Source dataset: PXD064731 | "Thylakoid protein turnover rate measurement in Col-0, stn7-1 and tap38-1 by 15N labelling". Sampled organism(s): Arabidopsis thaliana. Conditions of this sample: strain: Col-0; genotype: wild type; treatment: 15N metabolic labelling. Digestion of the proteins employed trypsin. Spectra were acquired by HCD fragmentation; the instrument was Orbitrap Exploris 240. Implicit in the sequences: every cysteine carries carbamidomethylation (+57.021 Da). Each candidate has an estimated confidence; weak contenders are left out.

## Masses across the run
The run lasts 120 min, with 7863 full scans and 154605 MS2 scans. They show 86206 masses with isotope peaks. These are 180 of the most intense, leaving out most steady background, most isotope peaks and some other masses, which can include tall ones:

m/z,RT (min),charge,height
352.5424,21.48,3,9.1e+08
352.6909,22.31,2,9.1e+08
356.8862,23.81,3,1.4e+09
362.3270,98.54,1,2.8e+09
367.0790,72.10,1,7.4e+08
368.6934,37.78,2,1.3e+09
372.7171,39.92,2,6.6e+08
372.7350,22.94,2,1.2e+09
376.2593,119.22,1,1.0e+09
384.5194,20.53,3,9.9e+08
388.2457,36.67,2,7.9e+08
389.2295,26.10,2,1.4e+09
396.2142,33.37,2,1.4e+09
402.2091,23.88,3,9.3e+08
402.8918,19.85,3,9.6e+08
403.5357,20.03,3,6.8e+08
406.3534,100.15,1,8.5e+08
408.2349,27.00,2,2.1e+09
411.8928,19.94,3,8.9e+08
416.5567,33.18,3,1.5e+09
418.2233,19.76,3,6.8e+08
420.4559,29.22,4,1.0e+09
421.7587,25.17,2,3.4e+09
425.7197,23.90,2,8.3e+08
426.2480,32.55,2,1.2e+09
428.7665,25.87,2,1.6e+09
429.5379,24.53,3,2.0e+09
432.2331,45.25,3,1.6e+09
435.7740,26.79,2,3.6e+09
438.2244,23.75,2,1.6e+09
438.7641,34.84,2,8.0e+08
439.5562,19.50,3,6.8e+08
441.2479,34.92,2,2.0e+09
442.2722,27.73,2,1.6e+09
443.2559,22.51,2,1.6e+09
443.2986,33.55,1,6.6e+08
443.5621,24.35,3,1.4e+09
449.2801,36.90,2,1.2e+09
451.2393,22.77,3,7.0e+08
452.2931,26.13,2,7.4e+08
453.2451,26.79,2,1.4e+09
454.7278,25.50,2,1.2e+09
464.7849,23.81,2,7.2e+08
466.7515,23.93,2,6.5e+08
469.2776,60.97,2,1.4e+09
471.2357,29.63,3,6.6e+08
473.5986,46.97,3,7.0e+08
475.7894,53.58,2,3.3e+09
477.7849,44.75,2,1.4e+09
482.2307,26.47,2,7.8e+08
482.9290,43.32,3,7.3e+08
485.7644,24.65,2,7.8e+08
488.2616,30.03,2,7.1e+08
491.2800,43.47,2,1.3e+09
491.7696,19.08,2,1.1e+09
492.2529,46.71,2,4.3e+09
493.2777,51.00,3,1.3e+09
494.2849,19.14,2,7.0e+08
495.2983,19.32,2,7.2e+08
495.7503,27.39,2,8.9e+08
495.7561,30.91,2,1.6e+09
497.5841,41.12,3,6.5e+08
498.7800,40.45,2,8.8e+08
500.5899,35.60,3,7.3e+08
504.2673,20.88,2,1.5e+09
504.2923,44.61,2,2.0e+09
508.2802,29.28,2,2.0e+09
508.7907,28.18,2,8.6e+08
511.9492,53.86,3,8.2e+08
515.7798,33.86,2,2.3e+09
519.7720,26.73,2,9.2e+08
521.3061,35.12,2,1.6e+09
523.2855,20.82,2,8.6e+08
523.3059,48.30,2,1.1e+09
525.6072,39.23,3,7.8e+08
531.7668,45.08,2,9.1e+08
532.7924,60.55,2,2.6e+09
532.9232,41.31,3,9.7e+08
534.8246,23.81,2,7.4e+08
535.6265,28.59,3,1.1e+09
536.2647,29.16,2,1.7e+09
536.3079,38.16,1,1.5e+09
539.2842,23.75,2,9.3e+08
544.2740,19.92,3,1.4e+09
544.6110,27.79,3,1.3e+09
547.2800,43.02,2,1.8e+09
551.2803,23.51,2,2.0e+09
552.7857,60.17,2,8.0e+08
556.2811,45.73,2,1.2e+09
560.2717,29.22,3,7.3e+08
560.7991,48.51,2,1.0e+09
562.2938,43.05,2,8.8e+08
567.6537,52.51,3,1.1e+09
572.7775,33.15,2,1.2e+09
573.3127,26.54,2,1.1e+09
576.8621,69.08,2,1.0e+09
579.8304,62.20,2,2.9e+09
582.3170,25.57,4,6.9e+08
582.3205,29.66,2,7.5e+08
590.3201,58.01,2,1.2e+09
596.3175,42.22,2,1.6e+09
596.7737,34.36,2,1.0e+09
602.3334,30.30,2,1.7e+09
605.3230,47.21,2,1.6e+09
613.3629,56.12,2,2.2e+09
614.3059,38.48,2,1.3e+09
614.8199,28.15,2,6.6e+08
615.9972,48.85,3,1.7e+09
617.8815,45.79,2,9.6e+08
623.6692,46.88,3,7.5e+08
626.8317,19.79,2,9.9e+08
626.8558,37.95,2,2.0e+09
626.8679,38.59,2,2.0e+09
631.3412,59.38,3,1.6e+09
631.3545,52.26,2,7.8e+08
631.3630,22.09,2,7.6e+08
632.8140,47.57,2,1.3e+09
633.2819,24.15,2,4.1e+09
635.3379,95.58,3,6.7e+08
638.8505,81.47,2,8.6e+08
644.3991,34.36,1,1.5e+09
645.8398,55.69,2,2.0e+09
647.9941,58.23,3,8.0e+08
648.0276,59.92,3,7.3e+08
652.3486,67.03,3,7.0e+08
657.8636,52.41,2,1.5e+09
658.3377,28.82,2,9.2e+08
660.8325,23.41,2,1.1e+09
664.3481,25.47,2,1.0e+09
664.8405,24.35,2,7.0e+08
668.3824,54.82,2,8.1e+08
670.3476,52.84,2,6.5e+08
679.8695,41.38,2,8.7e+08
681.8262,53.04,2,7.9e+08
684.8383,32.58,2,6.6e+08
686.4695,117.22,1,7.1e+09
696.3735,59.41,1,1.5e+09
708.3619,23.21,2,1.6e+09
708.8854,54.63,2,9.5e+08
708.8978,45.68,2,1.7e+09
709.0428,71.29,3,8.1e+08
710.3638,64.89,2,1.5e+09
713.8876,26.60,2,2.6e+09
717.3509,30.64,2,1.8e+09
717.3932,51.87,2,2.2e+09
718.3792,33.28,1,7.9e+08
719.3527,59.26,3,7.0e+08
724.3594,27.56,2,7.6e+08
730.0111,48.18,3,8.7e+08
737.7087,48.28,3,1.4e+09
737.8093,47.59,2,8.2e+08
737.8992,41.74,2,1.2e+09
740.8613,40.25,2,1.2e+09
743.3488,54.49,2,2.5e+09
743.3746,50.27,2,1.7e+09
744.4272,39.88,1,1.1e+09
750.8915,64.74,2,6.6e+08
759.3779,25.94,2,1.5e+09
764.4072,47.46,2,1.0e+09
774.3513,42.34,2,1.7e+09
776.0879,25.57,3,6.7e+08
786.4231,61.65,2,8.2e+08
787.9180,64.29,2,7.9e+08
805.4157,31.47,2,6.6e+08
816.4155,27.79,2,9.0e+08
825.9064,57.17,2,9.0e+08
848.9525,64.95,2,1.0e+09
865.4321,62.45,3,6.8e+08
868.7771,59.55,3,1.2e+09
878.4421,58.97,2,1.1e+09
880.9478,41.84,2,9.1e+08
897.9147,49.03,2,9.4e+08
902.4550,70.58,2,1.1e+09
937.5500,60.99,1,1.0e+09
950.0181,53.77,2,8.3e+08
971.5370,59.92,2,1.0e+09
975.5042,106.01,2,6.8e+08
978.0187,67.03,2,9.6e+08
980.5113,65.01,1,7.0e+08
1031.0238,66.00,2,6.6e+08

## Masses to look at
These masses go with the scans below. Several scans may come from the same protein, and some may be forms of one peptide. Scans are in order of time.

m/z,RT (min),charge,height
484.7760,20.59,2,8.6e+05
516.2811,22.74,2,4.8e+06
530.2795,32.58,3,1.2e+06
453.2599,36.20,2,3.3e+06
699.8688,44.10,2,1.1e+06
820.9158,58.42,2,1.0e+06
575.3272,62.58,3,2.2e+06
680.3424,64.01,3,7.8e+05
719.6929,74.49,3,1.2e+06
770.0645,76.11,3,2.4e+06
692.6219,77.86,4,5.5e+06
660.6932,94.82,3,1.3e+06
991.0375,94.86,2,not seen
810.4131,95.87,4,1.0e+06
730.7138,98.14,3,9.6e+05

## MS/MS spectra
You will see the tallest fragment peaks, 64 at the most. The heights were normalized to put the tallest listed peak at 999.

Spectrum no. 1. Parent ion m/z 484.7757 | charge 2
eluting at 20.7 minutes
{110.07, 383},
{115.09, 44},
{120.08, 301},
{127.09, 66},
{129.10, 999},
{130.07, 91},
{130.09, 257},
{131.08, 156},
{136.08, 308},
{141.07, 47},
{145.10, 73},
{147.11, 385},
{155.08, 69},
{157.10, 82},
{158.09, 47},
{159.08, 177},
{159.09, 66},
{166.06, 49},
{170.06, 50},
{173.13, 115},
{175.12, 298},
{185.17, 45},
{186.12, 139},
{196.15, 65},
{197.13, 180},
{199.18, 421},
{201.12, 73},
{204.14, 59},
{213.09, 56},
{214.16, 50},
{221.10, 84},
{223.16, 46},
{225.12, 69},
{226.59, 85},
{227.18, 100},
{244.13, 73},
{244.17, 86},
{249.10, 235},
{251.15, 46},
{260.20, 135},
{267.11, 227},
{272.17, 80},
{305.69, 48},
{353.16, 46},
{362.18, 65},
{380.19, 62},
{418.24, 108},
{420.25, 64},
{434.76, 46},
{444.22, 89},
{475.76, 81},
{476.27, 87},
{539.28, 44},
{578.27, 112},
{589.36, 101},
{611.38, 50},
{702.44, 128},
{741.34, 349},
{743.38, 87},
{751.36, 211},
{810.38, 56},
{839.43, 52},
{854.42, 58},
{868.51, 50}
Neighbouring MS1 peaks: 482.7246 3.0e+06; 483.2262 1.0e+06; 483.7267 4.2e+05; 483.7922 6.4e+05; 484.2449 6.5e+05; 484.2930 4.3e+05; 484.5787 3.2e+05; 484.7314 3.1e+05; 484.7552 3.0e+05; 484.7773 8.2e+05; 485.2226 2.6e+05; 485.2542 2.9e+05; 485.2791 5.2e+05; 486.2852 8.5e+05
Identified fragments: 147.11 y1; 260.20 y2; 476.27 y4; 589.36 y5; 702.44 y6; 420.25 y7++; 267.11 b2; 380.19 b3; 129.10 y1-H2O; 130.09 y1-NH3; 249.10 b2-H2O; 362.18 b3-H2O; 110.07 imm. H
Suggested sequence: EHIISELK [0.99]

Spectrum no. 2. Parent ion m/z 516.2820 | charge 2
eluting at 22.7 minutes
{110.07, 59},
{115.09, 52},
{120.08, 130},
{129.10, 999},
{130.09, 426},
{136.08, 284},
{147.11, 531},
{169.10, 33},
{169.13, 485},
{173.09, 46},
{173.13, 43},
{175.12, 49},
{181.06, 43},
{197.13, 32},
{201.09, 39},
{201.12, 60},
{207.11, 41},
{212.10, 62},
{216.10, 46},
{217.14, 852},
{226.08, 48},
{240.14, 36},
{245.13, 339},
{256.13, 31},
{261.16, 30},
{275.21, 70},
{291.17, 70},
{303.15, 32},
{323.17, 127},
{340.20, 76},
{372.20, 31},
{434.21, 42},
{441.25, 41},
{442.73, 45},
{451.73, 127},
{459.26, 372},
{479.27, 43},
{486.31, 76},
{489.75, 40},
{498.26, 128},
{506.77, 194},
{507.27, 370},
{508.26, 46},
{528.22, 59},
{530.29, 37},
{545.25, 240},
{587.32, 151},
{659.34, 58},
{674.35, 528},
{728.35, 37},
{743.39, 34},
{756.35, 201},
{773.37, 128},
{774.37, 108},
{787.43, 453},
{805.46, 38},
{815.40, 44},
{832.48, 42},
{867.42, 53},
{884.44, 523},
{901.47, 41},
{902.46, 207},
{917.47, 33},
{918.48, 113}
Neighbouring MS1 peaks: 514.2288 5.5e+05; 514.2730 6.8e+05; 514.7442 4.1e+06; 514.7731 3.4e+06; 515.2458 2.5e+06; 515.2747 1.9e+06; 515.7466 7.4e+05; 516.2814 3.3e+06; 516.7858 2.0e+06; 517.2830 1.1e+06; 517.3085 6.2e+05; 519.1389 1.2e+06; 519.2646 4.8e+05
Identified fragments: 147.11 y1; 291.17 y3; 459.26 y5; 530.29 y6; 587.32 y7; 674.35 y8; 787.43 y9; 918.48 y10; 245.13 b2; 129.10 y1-H2O; 130.09 y1-NH3; 441.25 y5-H2O; 217.14 a2; 169.10 internal-AP; 173.13 internal-IS-CO; 201.12 internal-IS; 216.10 internal-SGA; 240.14 internal-APA; 256.13 internal-PAS
Suggested sequence: IMISGAPASGK [0.99]

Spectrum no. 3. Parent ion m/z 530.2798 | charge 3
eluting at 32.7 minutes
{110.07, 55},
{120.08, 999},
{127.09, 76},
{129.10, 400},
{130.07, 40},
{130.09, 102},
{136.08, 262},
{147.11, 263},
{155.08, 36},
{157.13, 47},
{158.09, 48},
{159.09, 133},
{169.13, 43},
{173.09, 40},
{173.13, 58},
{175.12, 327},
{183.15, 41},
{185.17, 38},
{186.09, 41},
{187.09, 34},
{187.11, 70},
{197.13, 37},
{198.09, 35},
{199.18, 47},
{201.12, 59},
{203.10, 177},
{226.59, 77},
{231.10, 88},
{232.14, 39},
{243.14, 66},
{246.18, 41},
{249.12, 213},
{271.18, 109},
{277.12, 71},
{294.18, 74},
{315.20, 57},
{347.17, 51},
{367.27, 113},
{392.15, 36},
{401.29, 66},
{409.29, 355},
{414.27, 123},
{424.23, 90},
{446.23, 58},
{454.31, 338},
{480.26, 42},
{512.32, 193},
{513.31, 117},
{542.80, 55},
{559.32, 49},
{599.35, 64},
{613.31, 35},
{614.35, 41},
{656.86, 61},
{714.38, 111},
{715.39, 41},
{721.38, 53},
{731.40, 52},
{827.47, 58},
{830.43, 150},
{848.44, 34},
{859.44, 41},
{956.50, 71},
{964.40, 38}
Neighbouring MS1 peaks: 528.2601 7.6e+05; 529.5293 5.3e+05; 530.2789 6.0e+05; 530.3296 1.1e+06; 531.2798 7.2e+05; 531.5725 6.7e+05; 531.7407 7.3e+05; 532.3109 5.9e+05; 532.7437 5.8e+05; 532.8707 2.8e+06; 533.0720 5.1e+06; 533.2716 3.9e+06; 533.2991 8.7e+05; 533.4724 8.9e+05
Identified fragments: 147.11 y1; 246.18 y2; 414.27 y4; 714.38 y7; 827.47 y8; 956.50 y9; 542.80 y10++; 599.35 y11++; 656.86 y12++; 721.38 y13++; 277.12 b2; 392.15 b3; 129.10 y1-H2O; 130.09 y1-NH3; 249.12 a2; 120.08 imm. F
Suggested sequence: FEDLKELGNEPAVK [0.99]

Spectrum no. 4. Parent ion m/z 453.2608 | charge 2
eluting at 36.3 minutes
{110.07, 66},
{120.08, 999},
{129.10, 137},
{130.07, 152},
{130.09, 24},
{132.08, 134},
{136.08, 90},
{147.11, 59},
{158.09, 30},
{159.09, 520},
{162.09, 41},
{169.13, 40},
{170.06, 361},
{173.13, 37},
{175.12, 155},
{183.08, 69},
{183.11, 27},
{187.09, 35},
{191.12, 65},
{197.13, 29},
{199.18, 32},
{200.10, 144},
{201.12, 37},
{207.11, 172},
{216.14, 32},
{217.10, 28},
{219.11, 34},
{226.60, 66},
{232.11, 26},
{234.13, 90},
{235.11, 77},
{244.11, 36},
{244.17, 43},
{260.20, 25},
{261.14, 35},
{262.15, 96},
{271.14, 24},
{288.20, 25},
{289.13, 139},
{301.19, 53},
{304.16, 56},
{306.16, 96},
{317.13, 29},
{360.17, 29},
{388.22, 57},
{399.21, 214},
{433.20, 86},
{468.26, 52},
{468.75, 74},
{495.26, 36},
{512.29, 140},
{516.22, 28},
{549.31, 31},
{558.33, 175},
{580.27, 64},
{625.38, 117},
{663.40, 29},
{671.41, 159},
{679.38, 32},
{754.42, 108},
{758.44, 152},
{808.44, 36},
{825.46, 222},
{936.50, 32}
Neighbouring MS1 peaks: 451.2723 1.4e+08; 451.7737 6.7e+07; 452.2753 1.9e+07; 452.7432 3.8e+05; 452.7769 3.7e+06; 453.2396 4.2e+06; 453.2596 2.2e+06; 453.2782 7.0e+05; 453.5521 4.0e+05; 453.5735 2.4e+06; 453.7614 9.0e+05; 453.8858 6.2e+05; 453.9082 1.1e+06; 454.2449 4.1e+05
Identified fragments: 147.11 y1; 244.17 y2; 301.19 y3; 388.22 y4; 558.33 y6; 671.41 y7; 758.44 y8; 235.11 b2; 129.10 y1-H2O; 130.09 y1-NH3; 217.10 b2-H2O; 207.11 a2; 120.08 imm. F
Suggested sequence: FSLGISGPK [0.99]

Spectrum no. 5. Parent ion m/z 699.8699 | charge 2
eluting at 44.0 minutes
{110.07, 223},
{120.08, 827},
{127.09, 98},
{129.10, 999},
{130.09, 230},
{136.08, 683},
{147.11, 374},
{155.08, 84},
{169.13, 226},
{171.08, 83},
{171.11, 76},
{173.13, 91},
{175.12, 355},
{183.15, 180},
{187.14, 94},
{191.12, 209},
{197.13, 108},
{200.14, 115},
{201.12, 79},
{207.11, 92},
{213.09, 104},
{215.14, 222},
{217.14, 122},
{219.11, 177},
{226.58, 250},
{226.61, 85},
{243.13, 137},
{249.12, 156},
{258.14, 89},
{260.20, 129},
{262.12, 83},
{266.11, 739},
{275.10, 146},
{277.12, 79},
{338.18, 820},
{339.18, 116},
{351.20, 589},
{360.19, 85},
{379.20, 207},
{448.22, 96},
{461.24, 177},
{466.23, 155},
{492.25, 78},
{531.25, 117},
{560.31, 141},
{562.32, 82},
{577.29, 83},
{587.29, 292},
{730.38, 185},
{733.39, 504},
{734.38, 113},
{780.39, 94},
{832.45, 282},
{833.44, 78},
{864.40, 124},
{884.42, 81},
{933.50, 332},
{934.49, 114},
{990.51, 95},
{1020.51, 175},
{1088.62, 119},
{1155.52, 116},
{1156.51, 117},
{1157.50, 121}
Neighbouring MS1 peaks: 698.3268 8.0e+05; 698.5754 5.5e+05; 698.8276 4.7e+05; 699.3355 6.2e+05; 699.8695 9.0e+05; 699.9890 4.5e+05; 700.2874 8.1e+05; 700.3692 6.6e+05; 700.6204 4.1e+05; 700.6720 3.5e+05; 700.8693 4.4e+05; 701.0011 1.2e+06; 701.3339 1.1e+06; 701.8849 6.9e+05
Identified fragments: 147.11 y1; 260.20 y2; 562.32 y5; 733.39 y7; 832.45 y8; 933.50 y9; 1020.51 y10; 266.11 b3; 379.20 b4; 466.23 b5; 129.10 y1-H2O; 130.09 y1-NH3; 448.22 b5-H2O; 351.20 a4
Suggested sequence: [-17.0265]-QGPLSTVGNSTNIK [0.99]

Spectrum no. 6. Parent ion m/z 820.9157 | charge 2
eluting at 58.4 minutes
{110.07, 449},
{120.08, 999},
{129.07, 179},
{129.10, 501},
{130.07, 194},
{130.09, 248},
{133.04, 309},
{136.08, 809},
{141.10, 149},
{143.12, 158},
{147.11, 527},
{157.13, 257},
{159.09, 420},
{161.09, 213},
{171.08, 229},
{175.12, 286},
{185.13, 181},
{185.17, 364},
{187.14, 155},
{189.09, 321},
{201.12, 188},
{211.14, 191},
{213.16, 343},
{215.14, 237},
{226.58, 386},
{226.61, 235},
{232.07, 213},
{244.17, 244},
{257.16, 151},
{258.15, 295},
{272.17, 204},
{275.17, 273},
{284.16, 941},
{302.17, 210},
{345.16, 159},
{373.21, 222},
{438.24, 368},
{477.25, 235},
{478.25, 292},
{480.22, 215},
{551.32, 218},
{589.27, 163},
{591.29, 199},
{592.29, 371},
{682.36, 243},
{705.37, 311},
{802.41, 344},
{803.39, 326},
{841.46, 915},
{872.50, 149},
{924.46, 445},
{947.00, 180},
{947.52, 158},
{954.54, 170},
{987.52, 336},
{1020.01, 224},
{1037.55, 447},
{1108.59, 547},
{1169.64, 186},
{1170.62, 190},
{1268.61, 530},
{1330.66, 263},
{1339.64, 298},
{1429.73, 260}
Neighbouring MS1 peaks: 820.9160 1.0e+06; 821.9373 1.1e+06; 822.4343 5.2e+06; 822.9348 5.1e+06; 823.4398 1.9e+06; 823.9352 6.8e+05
Identified fragments: 147.11 y1; 275.17 y2; 438.24 y3; 551.32 y4; 682.36 y5; 924.46 y7; 1037.55 y8; 1108.59 y9; 1268.61 y10; 1339.64 y11; 189.09 b2; 302.17 b3; 373.21 b4; 129.10 y1-H2O; 130.09 y1-NH3; 257.16 y2-H2O; 258.15 y2-NH3; 171.08 b2-H2O; 284.16 b3-H2O; 161.09 a2; 345.16 internal-LAC; 133.04 imm. C(cam); 136.08 imm. Y
Suggested sequence: STLACALNQMLYQK [0.99]

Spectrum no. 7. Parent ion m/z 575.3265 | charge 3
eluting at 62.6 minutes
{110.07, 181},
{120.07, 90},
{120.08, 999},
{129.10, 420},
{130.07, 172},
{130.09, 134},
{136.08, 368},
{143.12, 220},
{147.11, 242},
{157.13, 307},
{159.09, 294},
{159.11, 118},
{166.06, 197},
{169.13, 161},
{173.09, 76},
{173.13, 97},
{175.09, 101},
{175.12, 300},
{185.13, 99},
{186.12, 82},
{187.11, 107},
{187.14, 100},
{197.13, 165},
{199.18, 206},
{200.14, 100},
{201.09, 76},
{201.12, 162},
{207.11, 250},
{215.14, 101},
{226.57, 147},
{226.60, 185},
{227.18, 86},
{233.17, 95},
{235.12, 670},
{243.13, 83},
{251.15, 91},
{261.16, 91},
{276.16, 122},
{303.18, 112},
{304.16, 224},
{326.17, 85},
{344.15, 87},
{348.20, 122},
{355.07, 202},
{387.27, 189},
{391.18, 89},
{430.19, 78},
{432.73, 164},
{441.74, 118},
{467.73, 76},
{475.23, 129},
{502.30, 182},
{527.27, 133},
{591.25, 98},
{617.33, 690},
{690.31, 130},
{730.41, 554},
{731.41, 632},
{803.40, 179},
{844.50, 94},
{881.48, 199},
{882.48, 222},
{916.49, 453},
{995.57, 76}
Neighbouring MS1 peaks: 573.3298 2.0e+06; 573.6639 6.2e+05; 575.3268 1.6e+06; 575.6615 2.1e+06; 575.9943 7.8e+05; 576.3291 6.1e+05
Identified fragments: 175.12 y1; 387.27 y3; 502.30 y4; 617.33 y5; 730.41 y6; 197.13 b2; 881.48 b8; 432.73 b8-NH3++; 169.13 a2; 344.15 internal-LDD; 882.48 b8 13C
Suggested sequence: PVKLEAENILDDLVR [0.99]

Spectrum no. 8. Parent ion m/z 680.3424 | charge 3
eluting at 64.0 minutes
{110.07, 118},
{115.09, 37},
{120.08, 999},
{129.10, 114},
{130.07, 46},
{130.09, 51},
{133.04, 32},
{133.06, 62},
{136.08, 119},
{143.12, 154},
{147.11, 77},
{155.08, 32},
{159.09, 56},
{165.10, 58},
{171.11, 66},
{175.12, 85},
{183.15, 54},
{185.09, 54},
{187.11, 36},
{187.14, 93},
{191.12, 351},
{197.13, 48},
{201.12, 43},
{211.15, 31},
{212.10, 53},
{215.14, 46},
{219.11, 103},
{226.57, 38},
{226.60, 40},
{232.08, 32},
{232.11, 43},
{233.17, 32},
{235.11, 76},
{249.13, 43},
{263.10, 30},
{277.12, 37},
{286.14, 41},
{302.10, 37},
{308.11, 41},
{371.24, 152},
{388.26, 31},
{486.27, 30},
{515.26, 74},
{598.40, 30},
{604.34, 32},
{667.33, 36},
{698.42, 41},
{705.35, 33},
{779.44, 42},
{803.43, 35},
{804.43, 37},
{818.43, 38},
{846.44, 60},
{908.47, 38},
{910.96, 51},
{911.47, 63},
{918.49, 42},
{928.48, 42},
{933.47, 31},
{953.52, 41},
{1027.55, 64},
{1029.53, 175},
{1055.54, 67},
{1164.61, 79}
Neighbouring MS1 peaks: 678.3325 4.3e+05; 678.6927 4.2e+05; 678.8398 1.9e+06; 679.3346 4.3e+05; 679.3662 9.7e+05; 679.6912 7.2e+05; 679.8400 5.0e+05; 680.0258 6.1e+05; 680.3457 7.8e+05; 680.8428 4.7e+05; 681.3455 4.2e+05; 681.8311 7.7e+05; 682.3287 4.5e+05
Identified fragments: 175.12 y1; 371.24 y3; 486.27 y4; 698.42 y6; 928.48 y8; 1027.55 y9; 1164.61 y10; 846.44 y15++; 910.96 y16++; 219.11 b2; 191.12 a2; 197.13 internal-PV; 249.13 internal-FE-CO; 277.12 internal-FE; 302.10 internal-DAD; 110.07 imm. H; 120.08 imm. F; 911.47 y16++ 13C
Suggested sequence: AFEDADIIHVDDIVDPVR [0.99]

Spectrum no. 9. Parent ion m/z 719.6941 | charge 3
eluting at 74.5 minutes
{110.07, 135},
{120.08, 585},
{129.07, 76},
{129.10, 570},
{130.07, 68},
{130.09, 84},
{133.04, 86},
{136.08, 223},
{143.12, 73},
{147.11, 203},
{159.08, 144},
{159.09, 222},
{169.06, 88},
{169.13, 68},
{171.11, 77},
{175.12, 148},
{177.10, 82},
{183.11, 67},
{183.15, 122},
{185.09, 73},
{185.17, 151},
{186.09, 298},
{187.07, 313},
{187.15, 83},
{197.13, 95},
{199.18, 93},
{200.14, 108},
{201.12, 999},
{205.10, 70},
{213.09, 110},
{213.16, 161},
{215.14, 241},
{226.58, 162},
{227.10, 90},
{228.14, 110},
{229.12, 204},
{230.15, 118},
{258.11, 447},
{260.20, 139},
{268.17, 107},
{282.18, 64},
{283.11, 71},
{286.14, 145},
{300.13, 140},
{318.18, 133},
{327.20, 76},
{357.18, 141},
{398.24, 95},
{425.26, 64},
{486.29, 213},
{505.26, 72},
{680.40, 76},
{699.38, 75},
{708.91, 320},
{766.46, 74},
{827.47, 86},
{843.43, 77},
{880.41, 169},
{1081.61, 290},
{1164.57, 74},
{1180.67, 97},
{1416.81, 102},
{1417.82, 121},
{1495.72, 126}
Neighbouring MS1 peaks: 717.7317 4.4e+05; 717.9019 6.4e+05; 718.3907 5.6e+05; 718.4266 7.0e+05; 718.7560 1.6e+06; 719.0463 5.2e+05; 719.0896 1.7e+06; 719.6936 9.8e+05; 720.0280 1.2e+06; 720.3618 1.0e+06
Identified fragments: 147.11 y1; 260.20 y2; 486.29 y4; 1495.72 y12; 229.12 b2; 286.14 b3; 1164.57 b10; 129.10 y1-H2O; 130.09 y1-NH3; 201.12 a2; 318.18 internal-LGF; 327.20 internal-TKP; 120.08 imm. F; 133.04 imm. C(cam)
Suggested sequence: DLGFTKPFEELCSFPELK [0.90]

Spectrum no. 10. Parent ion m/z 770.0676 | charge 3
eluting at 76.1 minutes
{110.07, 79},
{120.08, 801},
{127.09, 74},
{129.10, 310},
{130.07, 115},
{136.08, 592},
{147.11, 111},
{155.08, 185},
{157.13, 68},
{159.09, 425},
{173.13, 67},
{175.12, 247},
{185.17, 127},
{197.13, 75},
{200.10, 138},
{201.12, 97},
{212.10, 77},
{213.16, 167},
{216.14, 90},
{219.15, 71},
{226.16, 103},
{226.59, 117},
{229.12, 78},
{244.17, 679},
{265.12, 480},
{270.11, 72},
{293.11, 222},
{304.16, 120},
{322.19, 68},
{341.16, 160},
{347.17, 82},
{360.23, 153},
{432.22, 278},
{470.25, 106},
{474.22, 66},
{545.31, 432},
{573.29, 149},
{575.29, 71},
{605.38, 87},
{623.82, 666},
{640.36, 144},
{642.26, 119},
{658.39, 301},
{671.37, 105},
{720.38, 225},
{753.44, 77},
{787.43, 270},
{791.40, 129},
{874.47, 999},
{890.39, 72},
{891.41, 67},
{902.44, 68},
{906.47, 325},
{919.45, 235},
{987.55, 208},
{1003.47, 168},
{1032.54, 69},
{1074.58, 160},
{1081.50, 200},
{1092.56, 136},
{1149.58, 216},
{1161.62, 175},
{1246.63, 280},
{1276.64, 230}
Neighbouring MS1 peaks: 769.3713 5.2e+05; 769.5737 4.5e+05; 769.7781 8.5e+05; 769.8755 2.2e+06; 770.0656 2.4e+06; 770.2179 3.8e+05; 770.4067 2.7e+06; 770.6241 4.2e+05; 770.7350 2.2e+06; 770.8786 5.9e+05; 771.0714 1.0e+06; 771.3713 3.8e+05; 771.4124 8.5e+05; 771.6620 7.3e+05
Identified fragments: 175.12 y1; 304.16 y2; 432.22 y3; 545.31 y4; 658.39 y5; 787.43 y6; 874.47 y7; 987.55 y8; 1074.58 y9; 1161.62 y10; 1276.64 y11; 216.14 b2; 474.22 b4; 573.29 b5; 791.40 b7; 919.45 b8; 1032.54 b9; 902.44 b8-NH3; 347.17 internal-FAQ; 120.08 imm. F
Suggested sequence: SKEEVFAQIDSSLSELLQER [0.99]
Probable co-eluting peptide: YEPGWWDTFLPK (2+), giving 147.11 y1; 244.17 y2; 293.11 b2; 906.47 y7; 1092.56 y8; 1149.58 y9; 1246.63 y10

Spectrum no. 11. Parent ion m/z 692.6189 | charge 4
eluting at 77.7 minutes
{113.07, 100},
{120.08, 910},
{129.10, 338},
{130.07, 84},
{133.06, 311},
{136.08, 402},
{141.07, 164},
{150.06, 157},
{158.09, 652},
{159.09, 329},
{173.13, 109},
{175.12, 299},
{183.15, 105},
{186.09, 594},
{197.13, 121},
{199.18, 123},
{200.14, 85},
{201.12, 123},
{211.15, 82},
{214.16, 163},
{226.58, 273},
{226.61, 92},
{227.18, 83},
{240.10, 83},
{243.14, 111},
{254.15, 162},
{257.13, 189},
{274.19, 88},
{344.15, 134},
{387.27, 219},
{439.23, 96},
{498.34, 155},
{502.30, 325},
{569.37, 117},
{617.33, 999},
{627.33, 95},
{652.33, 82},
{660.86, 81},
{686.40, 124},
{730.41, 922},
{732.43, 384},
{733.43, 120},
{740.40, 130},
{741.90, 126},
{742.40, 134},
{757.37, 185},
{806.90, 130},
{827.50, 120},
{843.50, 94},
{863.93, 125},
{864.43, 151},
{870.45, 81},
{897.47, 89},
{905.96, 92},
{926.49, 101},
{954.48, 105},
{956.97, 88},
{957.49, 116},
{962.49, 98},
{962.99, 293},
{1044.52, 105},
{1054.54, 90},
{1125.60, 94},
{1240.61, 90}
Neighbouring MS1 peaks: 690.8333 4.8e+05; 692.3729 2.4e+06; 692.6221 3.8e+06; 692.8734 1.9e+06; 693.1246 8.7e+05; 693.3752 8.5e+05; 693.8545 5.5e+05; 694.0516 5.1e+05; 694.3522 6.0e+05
Identified fragments: 175.12 y1; 274.19 y2; 387.27 y3; 502.30 y4; 617.33 y5; 730.41 y6; 843.50 y7; 186.09 b2; 257.13 b3; 962.49 b18++; 240.10 b3-NH3; 439.23 b5-H2O; 158.09 a2; 962.99 b18++ 13C
Suggested sequence: NAASLLDDKDPVKLEAENILDDLVR isolated at M+1 [0.35] or NAASLLDDKDPVKLEAEN[+0.9840]ILDDLVR [0.10]
A deamidated peptide is hard to tell from a heavier isotope of the unmodified one.

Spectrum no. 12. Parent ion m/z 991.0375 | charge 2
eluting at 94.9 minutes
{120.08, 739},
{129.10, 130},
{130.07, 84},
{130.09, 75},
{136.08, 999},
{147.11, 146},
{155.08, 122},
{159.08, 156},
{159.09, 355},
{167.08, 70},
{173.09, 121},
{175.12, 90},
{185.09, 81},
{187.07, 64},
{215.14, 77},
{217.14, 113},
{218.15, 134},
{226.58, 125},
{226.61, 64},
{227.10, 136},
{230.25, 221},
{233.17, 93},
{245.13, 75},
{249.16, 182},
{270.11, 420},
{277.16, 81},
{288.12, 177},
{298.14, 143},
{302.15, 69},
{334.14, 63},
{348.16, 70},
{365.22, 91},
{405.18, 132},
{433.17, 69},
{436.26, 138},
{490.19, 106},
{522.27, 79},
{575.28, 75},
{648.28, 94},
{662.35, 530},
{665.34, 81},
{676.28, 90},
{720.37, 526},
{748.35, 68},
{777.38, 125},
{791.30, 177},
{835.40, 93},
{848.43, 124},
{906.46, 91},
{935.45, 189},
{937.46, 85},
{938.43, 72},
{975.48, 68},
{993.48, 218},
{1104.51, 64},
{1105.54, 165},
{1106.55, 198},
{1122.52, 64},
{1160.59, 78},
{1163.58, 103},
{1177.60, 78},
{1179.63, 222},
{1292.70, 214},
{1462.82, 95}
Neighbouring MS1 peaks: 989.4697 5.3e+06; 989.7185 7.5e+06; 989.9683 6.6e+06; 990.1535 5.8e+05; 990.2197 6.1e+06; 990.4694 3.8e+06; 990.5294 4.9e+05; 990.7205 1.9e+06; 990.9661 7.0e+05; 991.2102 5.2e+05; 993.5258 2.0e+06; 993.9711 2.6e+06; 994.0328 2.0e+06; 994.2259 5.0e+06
Identified fragments: 175.12 y1; 522.27 y4; 1179.63 y10; 1292.70 y11; 1462.82 y13; 575.28 b6; 233.17 a2; 334.14 internal-FAD; 348.16 internal-SPY; 405.18 internal-FADA; 120.08 imm. F; 136.08 imm. Y
Suggested sequence: LFADAGIICIASLISPYR isolated at M+1 [0.30] or LFADAGLICIASLISPYR isolated at M+1 [0.30]
These differ only by I and L, which have the same mass.

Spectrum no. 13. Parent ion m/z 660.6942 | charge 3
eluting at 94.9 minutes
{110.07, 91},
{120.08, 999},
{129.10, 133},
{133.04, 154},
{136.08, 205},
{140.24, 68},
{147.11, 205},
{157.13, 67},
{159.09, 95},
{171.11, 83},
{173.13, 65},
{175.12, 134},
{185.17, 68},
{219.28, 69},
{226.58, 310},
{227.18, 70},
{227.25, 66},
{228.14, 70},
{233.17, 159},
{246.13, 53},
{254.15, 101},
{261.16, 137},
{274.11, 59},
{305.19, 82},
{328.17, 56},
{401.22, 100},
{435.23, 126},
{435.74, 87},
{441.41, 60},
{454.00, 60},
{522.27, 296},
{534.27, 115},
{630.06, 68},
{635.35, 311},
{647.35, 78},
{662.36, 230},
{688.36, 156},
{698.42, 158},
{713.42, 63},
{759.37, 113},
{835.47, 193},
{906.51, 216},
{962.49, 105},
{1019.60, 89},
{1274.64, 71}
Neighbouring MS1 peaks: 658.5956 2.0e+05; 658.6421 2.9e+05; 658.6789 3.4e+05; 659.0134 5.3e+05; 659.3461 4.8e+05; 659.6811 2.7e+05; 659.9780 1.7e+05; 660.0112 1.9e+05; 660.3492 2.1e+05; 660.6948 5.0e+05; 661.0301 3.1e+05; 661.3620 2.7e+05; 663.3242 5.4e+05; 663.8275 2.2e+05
Identified fragments: 175.12 y1; 435.23 y3; 522.27 y4; 635.35 y5; 835.47 y7; 906.51 y8; 1019.60 y9; 261.16 b2; 688.36 b7; 233.17 a2; 171.11 internal-GI; 227.18 internal-II; 120.08 imm. F; 133.04 imm. C(cam); 136.08 imm. Y
Suggested sequence: LFADAGIICIASLISPYR [0.95]

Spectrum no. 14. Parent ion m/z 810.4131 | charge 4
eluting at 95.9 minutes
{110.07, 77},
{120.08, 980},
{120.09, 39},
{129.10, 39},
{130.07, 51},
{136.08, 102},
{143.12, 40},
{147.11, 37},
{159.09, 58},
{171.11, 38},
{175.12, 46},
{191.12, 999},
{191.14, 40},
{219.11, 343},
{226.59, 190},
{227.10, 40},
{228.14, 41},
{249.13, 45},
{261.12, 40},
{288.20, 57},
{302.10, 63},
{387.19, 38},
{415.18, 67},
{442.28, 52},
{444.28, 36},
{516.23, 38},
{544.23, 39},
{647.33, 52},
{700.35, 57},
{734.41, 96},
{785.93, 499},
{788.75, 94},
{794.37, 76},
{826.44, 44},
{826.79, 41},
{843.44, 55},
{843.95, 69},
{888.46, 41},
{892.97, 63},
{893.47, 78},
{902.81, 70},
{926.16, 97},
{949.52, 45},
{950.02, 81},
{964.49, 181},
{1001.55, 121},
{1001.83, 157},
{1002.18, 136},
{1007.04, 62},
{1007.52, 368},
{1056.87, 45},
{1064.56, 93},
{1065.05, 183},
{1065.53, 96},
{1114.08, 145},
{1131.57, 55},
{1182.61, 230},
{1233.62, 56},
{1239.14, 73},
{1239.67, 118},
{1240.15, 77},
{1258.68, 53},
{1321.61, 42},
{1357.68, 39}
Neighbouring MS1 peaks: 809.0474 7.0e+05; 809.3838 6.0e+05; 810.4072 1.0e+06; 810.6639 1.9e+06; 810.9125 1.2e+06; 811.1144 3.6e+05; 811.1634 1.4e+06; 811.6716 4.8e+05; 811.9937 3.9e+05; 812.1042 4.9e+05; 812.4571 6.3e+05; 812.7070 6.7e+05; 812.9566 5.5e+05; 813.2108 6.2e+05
Identified fragments: 175.12 y1; 288.20 y2; 647.33 y5; 785.93 y13++; 843.44 y14++; 892.97 y15++; 949.52 y16++; 1007.04 y17++; 1064.56 y18++; 1114.08 y19++; 1182.61 y20++; 788.75 y20+++; 1239.14 y21++; 826.44 y21+++; 926.16 y24+++; 964.49 y25+++; 1007.52 y26+++; 219.11 b2; 191.12 a2; 302.10 internal-DAD; 415.18 internal-DADI; 110.07 imm. H; 120.08 imm. F; 843.95 y14++ 13C; 893.47 y15++ 13C; 950.02 y16++ 13C
Suggested sequence: AFEDADIIHVDDIVDPVRDLETITEELR [0.99]

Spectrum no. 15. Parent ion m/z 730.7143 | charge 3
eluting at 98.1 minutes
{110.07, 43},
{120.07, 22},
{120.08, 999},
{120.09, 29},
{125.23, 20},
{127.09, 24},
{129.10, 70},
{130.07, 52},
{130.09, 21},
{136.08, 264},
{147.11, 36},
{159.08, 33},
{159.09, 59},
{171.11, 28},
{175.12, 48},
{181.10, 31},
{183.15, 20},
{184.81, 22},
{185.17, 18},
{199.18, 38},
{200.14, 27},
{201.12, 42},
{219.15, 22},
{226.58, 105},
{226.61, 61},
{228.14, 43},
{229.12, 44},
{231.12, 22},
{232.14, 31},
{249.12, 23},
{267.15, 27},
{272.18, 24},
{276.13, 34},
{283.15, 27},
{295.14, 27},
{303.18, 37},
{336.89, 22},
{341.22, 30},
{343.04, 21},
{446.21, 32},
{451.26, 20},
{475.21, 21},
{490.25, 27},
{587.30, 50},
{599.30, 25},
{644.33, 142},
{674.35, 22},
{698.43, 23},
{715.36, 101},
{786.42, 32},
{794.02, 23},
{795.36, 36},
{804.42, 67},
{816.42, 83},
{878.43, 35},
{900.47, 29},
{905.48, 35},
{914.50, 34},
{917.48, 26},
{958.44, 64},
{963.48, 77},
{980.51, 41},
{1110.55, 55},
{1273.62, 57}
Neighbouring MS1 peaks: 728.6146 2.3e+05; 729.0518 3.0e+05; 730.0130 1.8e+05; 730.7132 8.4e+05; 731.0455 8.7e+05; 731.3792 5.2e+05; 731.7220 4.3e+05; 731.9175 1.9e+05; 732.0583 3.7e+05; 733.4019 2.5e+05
Identified fragments: 147.11 y1; 490.25 y4; 587.30 y5; 644.33 y6; 715.36 y7; 816.42 y8; 963.48 y9; 1110.55 y10; 1273.62 y11; 159.08 b2; 804.42 b8; 129.10 y1-H2O; 130.09 y1-NH3; 446.21 b5-H2O; 786.42 b8-H2O; 200.14 internal-IN-CO; 201.12 internal-EV-CO; 228.14 internal-IN; 229.12 internal-EV; 249.12 internal-FT; 267.15 internal-FF-CO; 295.14 internal-FF; 341.22 internal-INL; 120.08 imm. F; 136.08 imm. Y
Suggested sequence: TGFSAINLIYFFTAGPDEVK [0.99]

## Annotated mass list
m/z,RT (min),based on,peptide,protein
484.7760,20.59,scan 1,EHIISELK,LACS1
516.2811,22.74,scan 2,IMISGAPASGK,At5g47840
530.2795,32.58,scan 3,FEDLKELGNEPAVK,YchF1
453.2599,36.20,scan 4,FSLGISGPK,Plasma membrane fusion protein (F4K329)
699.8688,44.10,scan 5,[-17.0265]-QGPLSTVGNSTNIK,APK1
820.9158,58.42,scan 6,STLACALNQMLYQK,APK1
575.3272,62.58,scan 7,PVKLEAENILDDLVR,Plasma membrane fusion protein (F4K329)
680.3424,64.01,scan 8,AFEDADIIHVDDIVDPVR,YchF1
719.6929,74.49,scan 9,DLGFTKPFEELCSFPELK,LACS1
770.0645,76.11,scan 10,SKEEVFAQIDSSLSELLQER,At5g47840
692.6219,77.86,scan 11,NAASLLDDKDPVKLEAENILDDLVR isolated at M+1 (only a guess),"Plasma membrane fusion protein (F4K329), if the peptide is right"
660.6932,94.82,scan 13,LFADAGIICIASLISPYR,APK1 (or a close relative)
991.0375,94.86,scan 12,LFADAGIICIASLISPYR isolated at M+1 (only a guess),"APK1 (or a close relative), if the peptide is right"
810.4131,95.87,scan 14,AFEDADIIHVDDIVDPVRDLETITEELR,YchF1
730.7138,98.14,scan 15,TGFSAINLIYFFTAGPDEVK,YchF1

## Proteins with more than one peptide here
- Scans 1 and 9: 2 peptides of Long chain acyl-CoA synthetase 1 (LACS1, O22898). These scans cover residues 573-598 of its 660 residues.
- Scans 2 and 10: 2 peptides of Adenylate kinase 2, chloroplastic (At5g47840, Q9FIJ7). These scans cover residues 67-77 and 255-274 of its 283 residues.
- Scans 3, 8, 14 and 15: 4 peptides of Obg-like ATPase 1 (YchF1, Q9SA73). These scans cover residues 128-155, 297-316 and 349-362 of its 394 residues.
- Scans 4 and 7: 2 peptides of Plasma membrane fusion protein (At5g42765, F4K329). These scans cover residues 65-73 and 168-182 of its 229 residues. Scan 11 may belong here too.
- Scans 5, 6 and 13: 3 peptides of Adenylyl-sulfate kinase 1, chloroplastic (APK1, Q43295). These scans cover residues 69-82, 115-128 and 168-185 of its 276 residues. 1 of the peptides could also come from a close relative. Scan 12 may belong here too.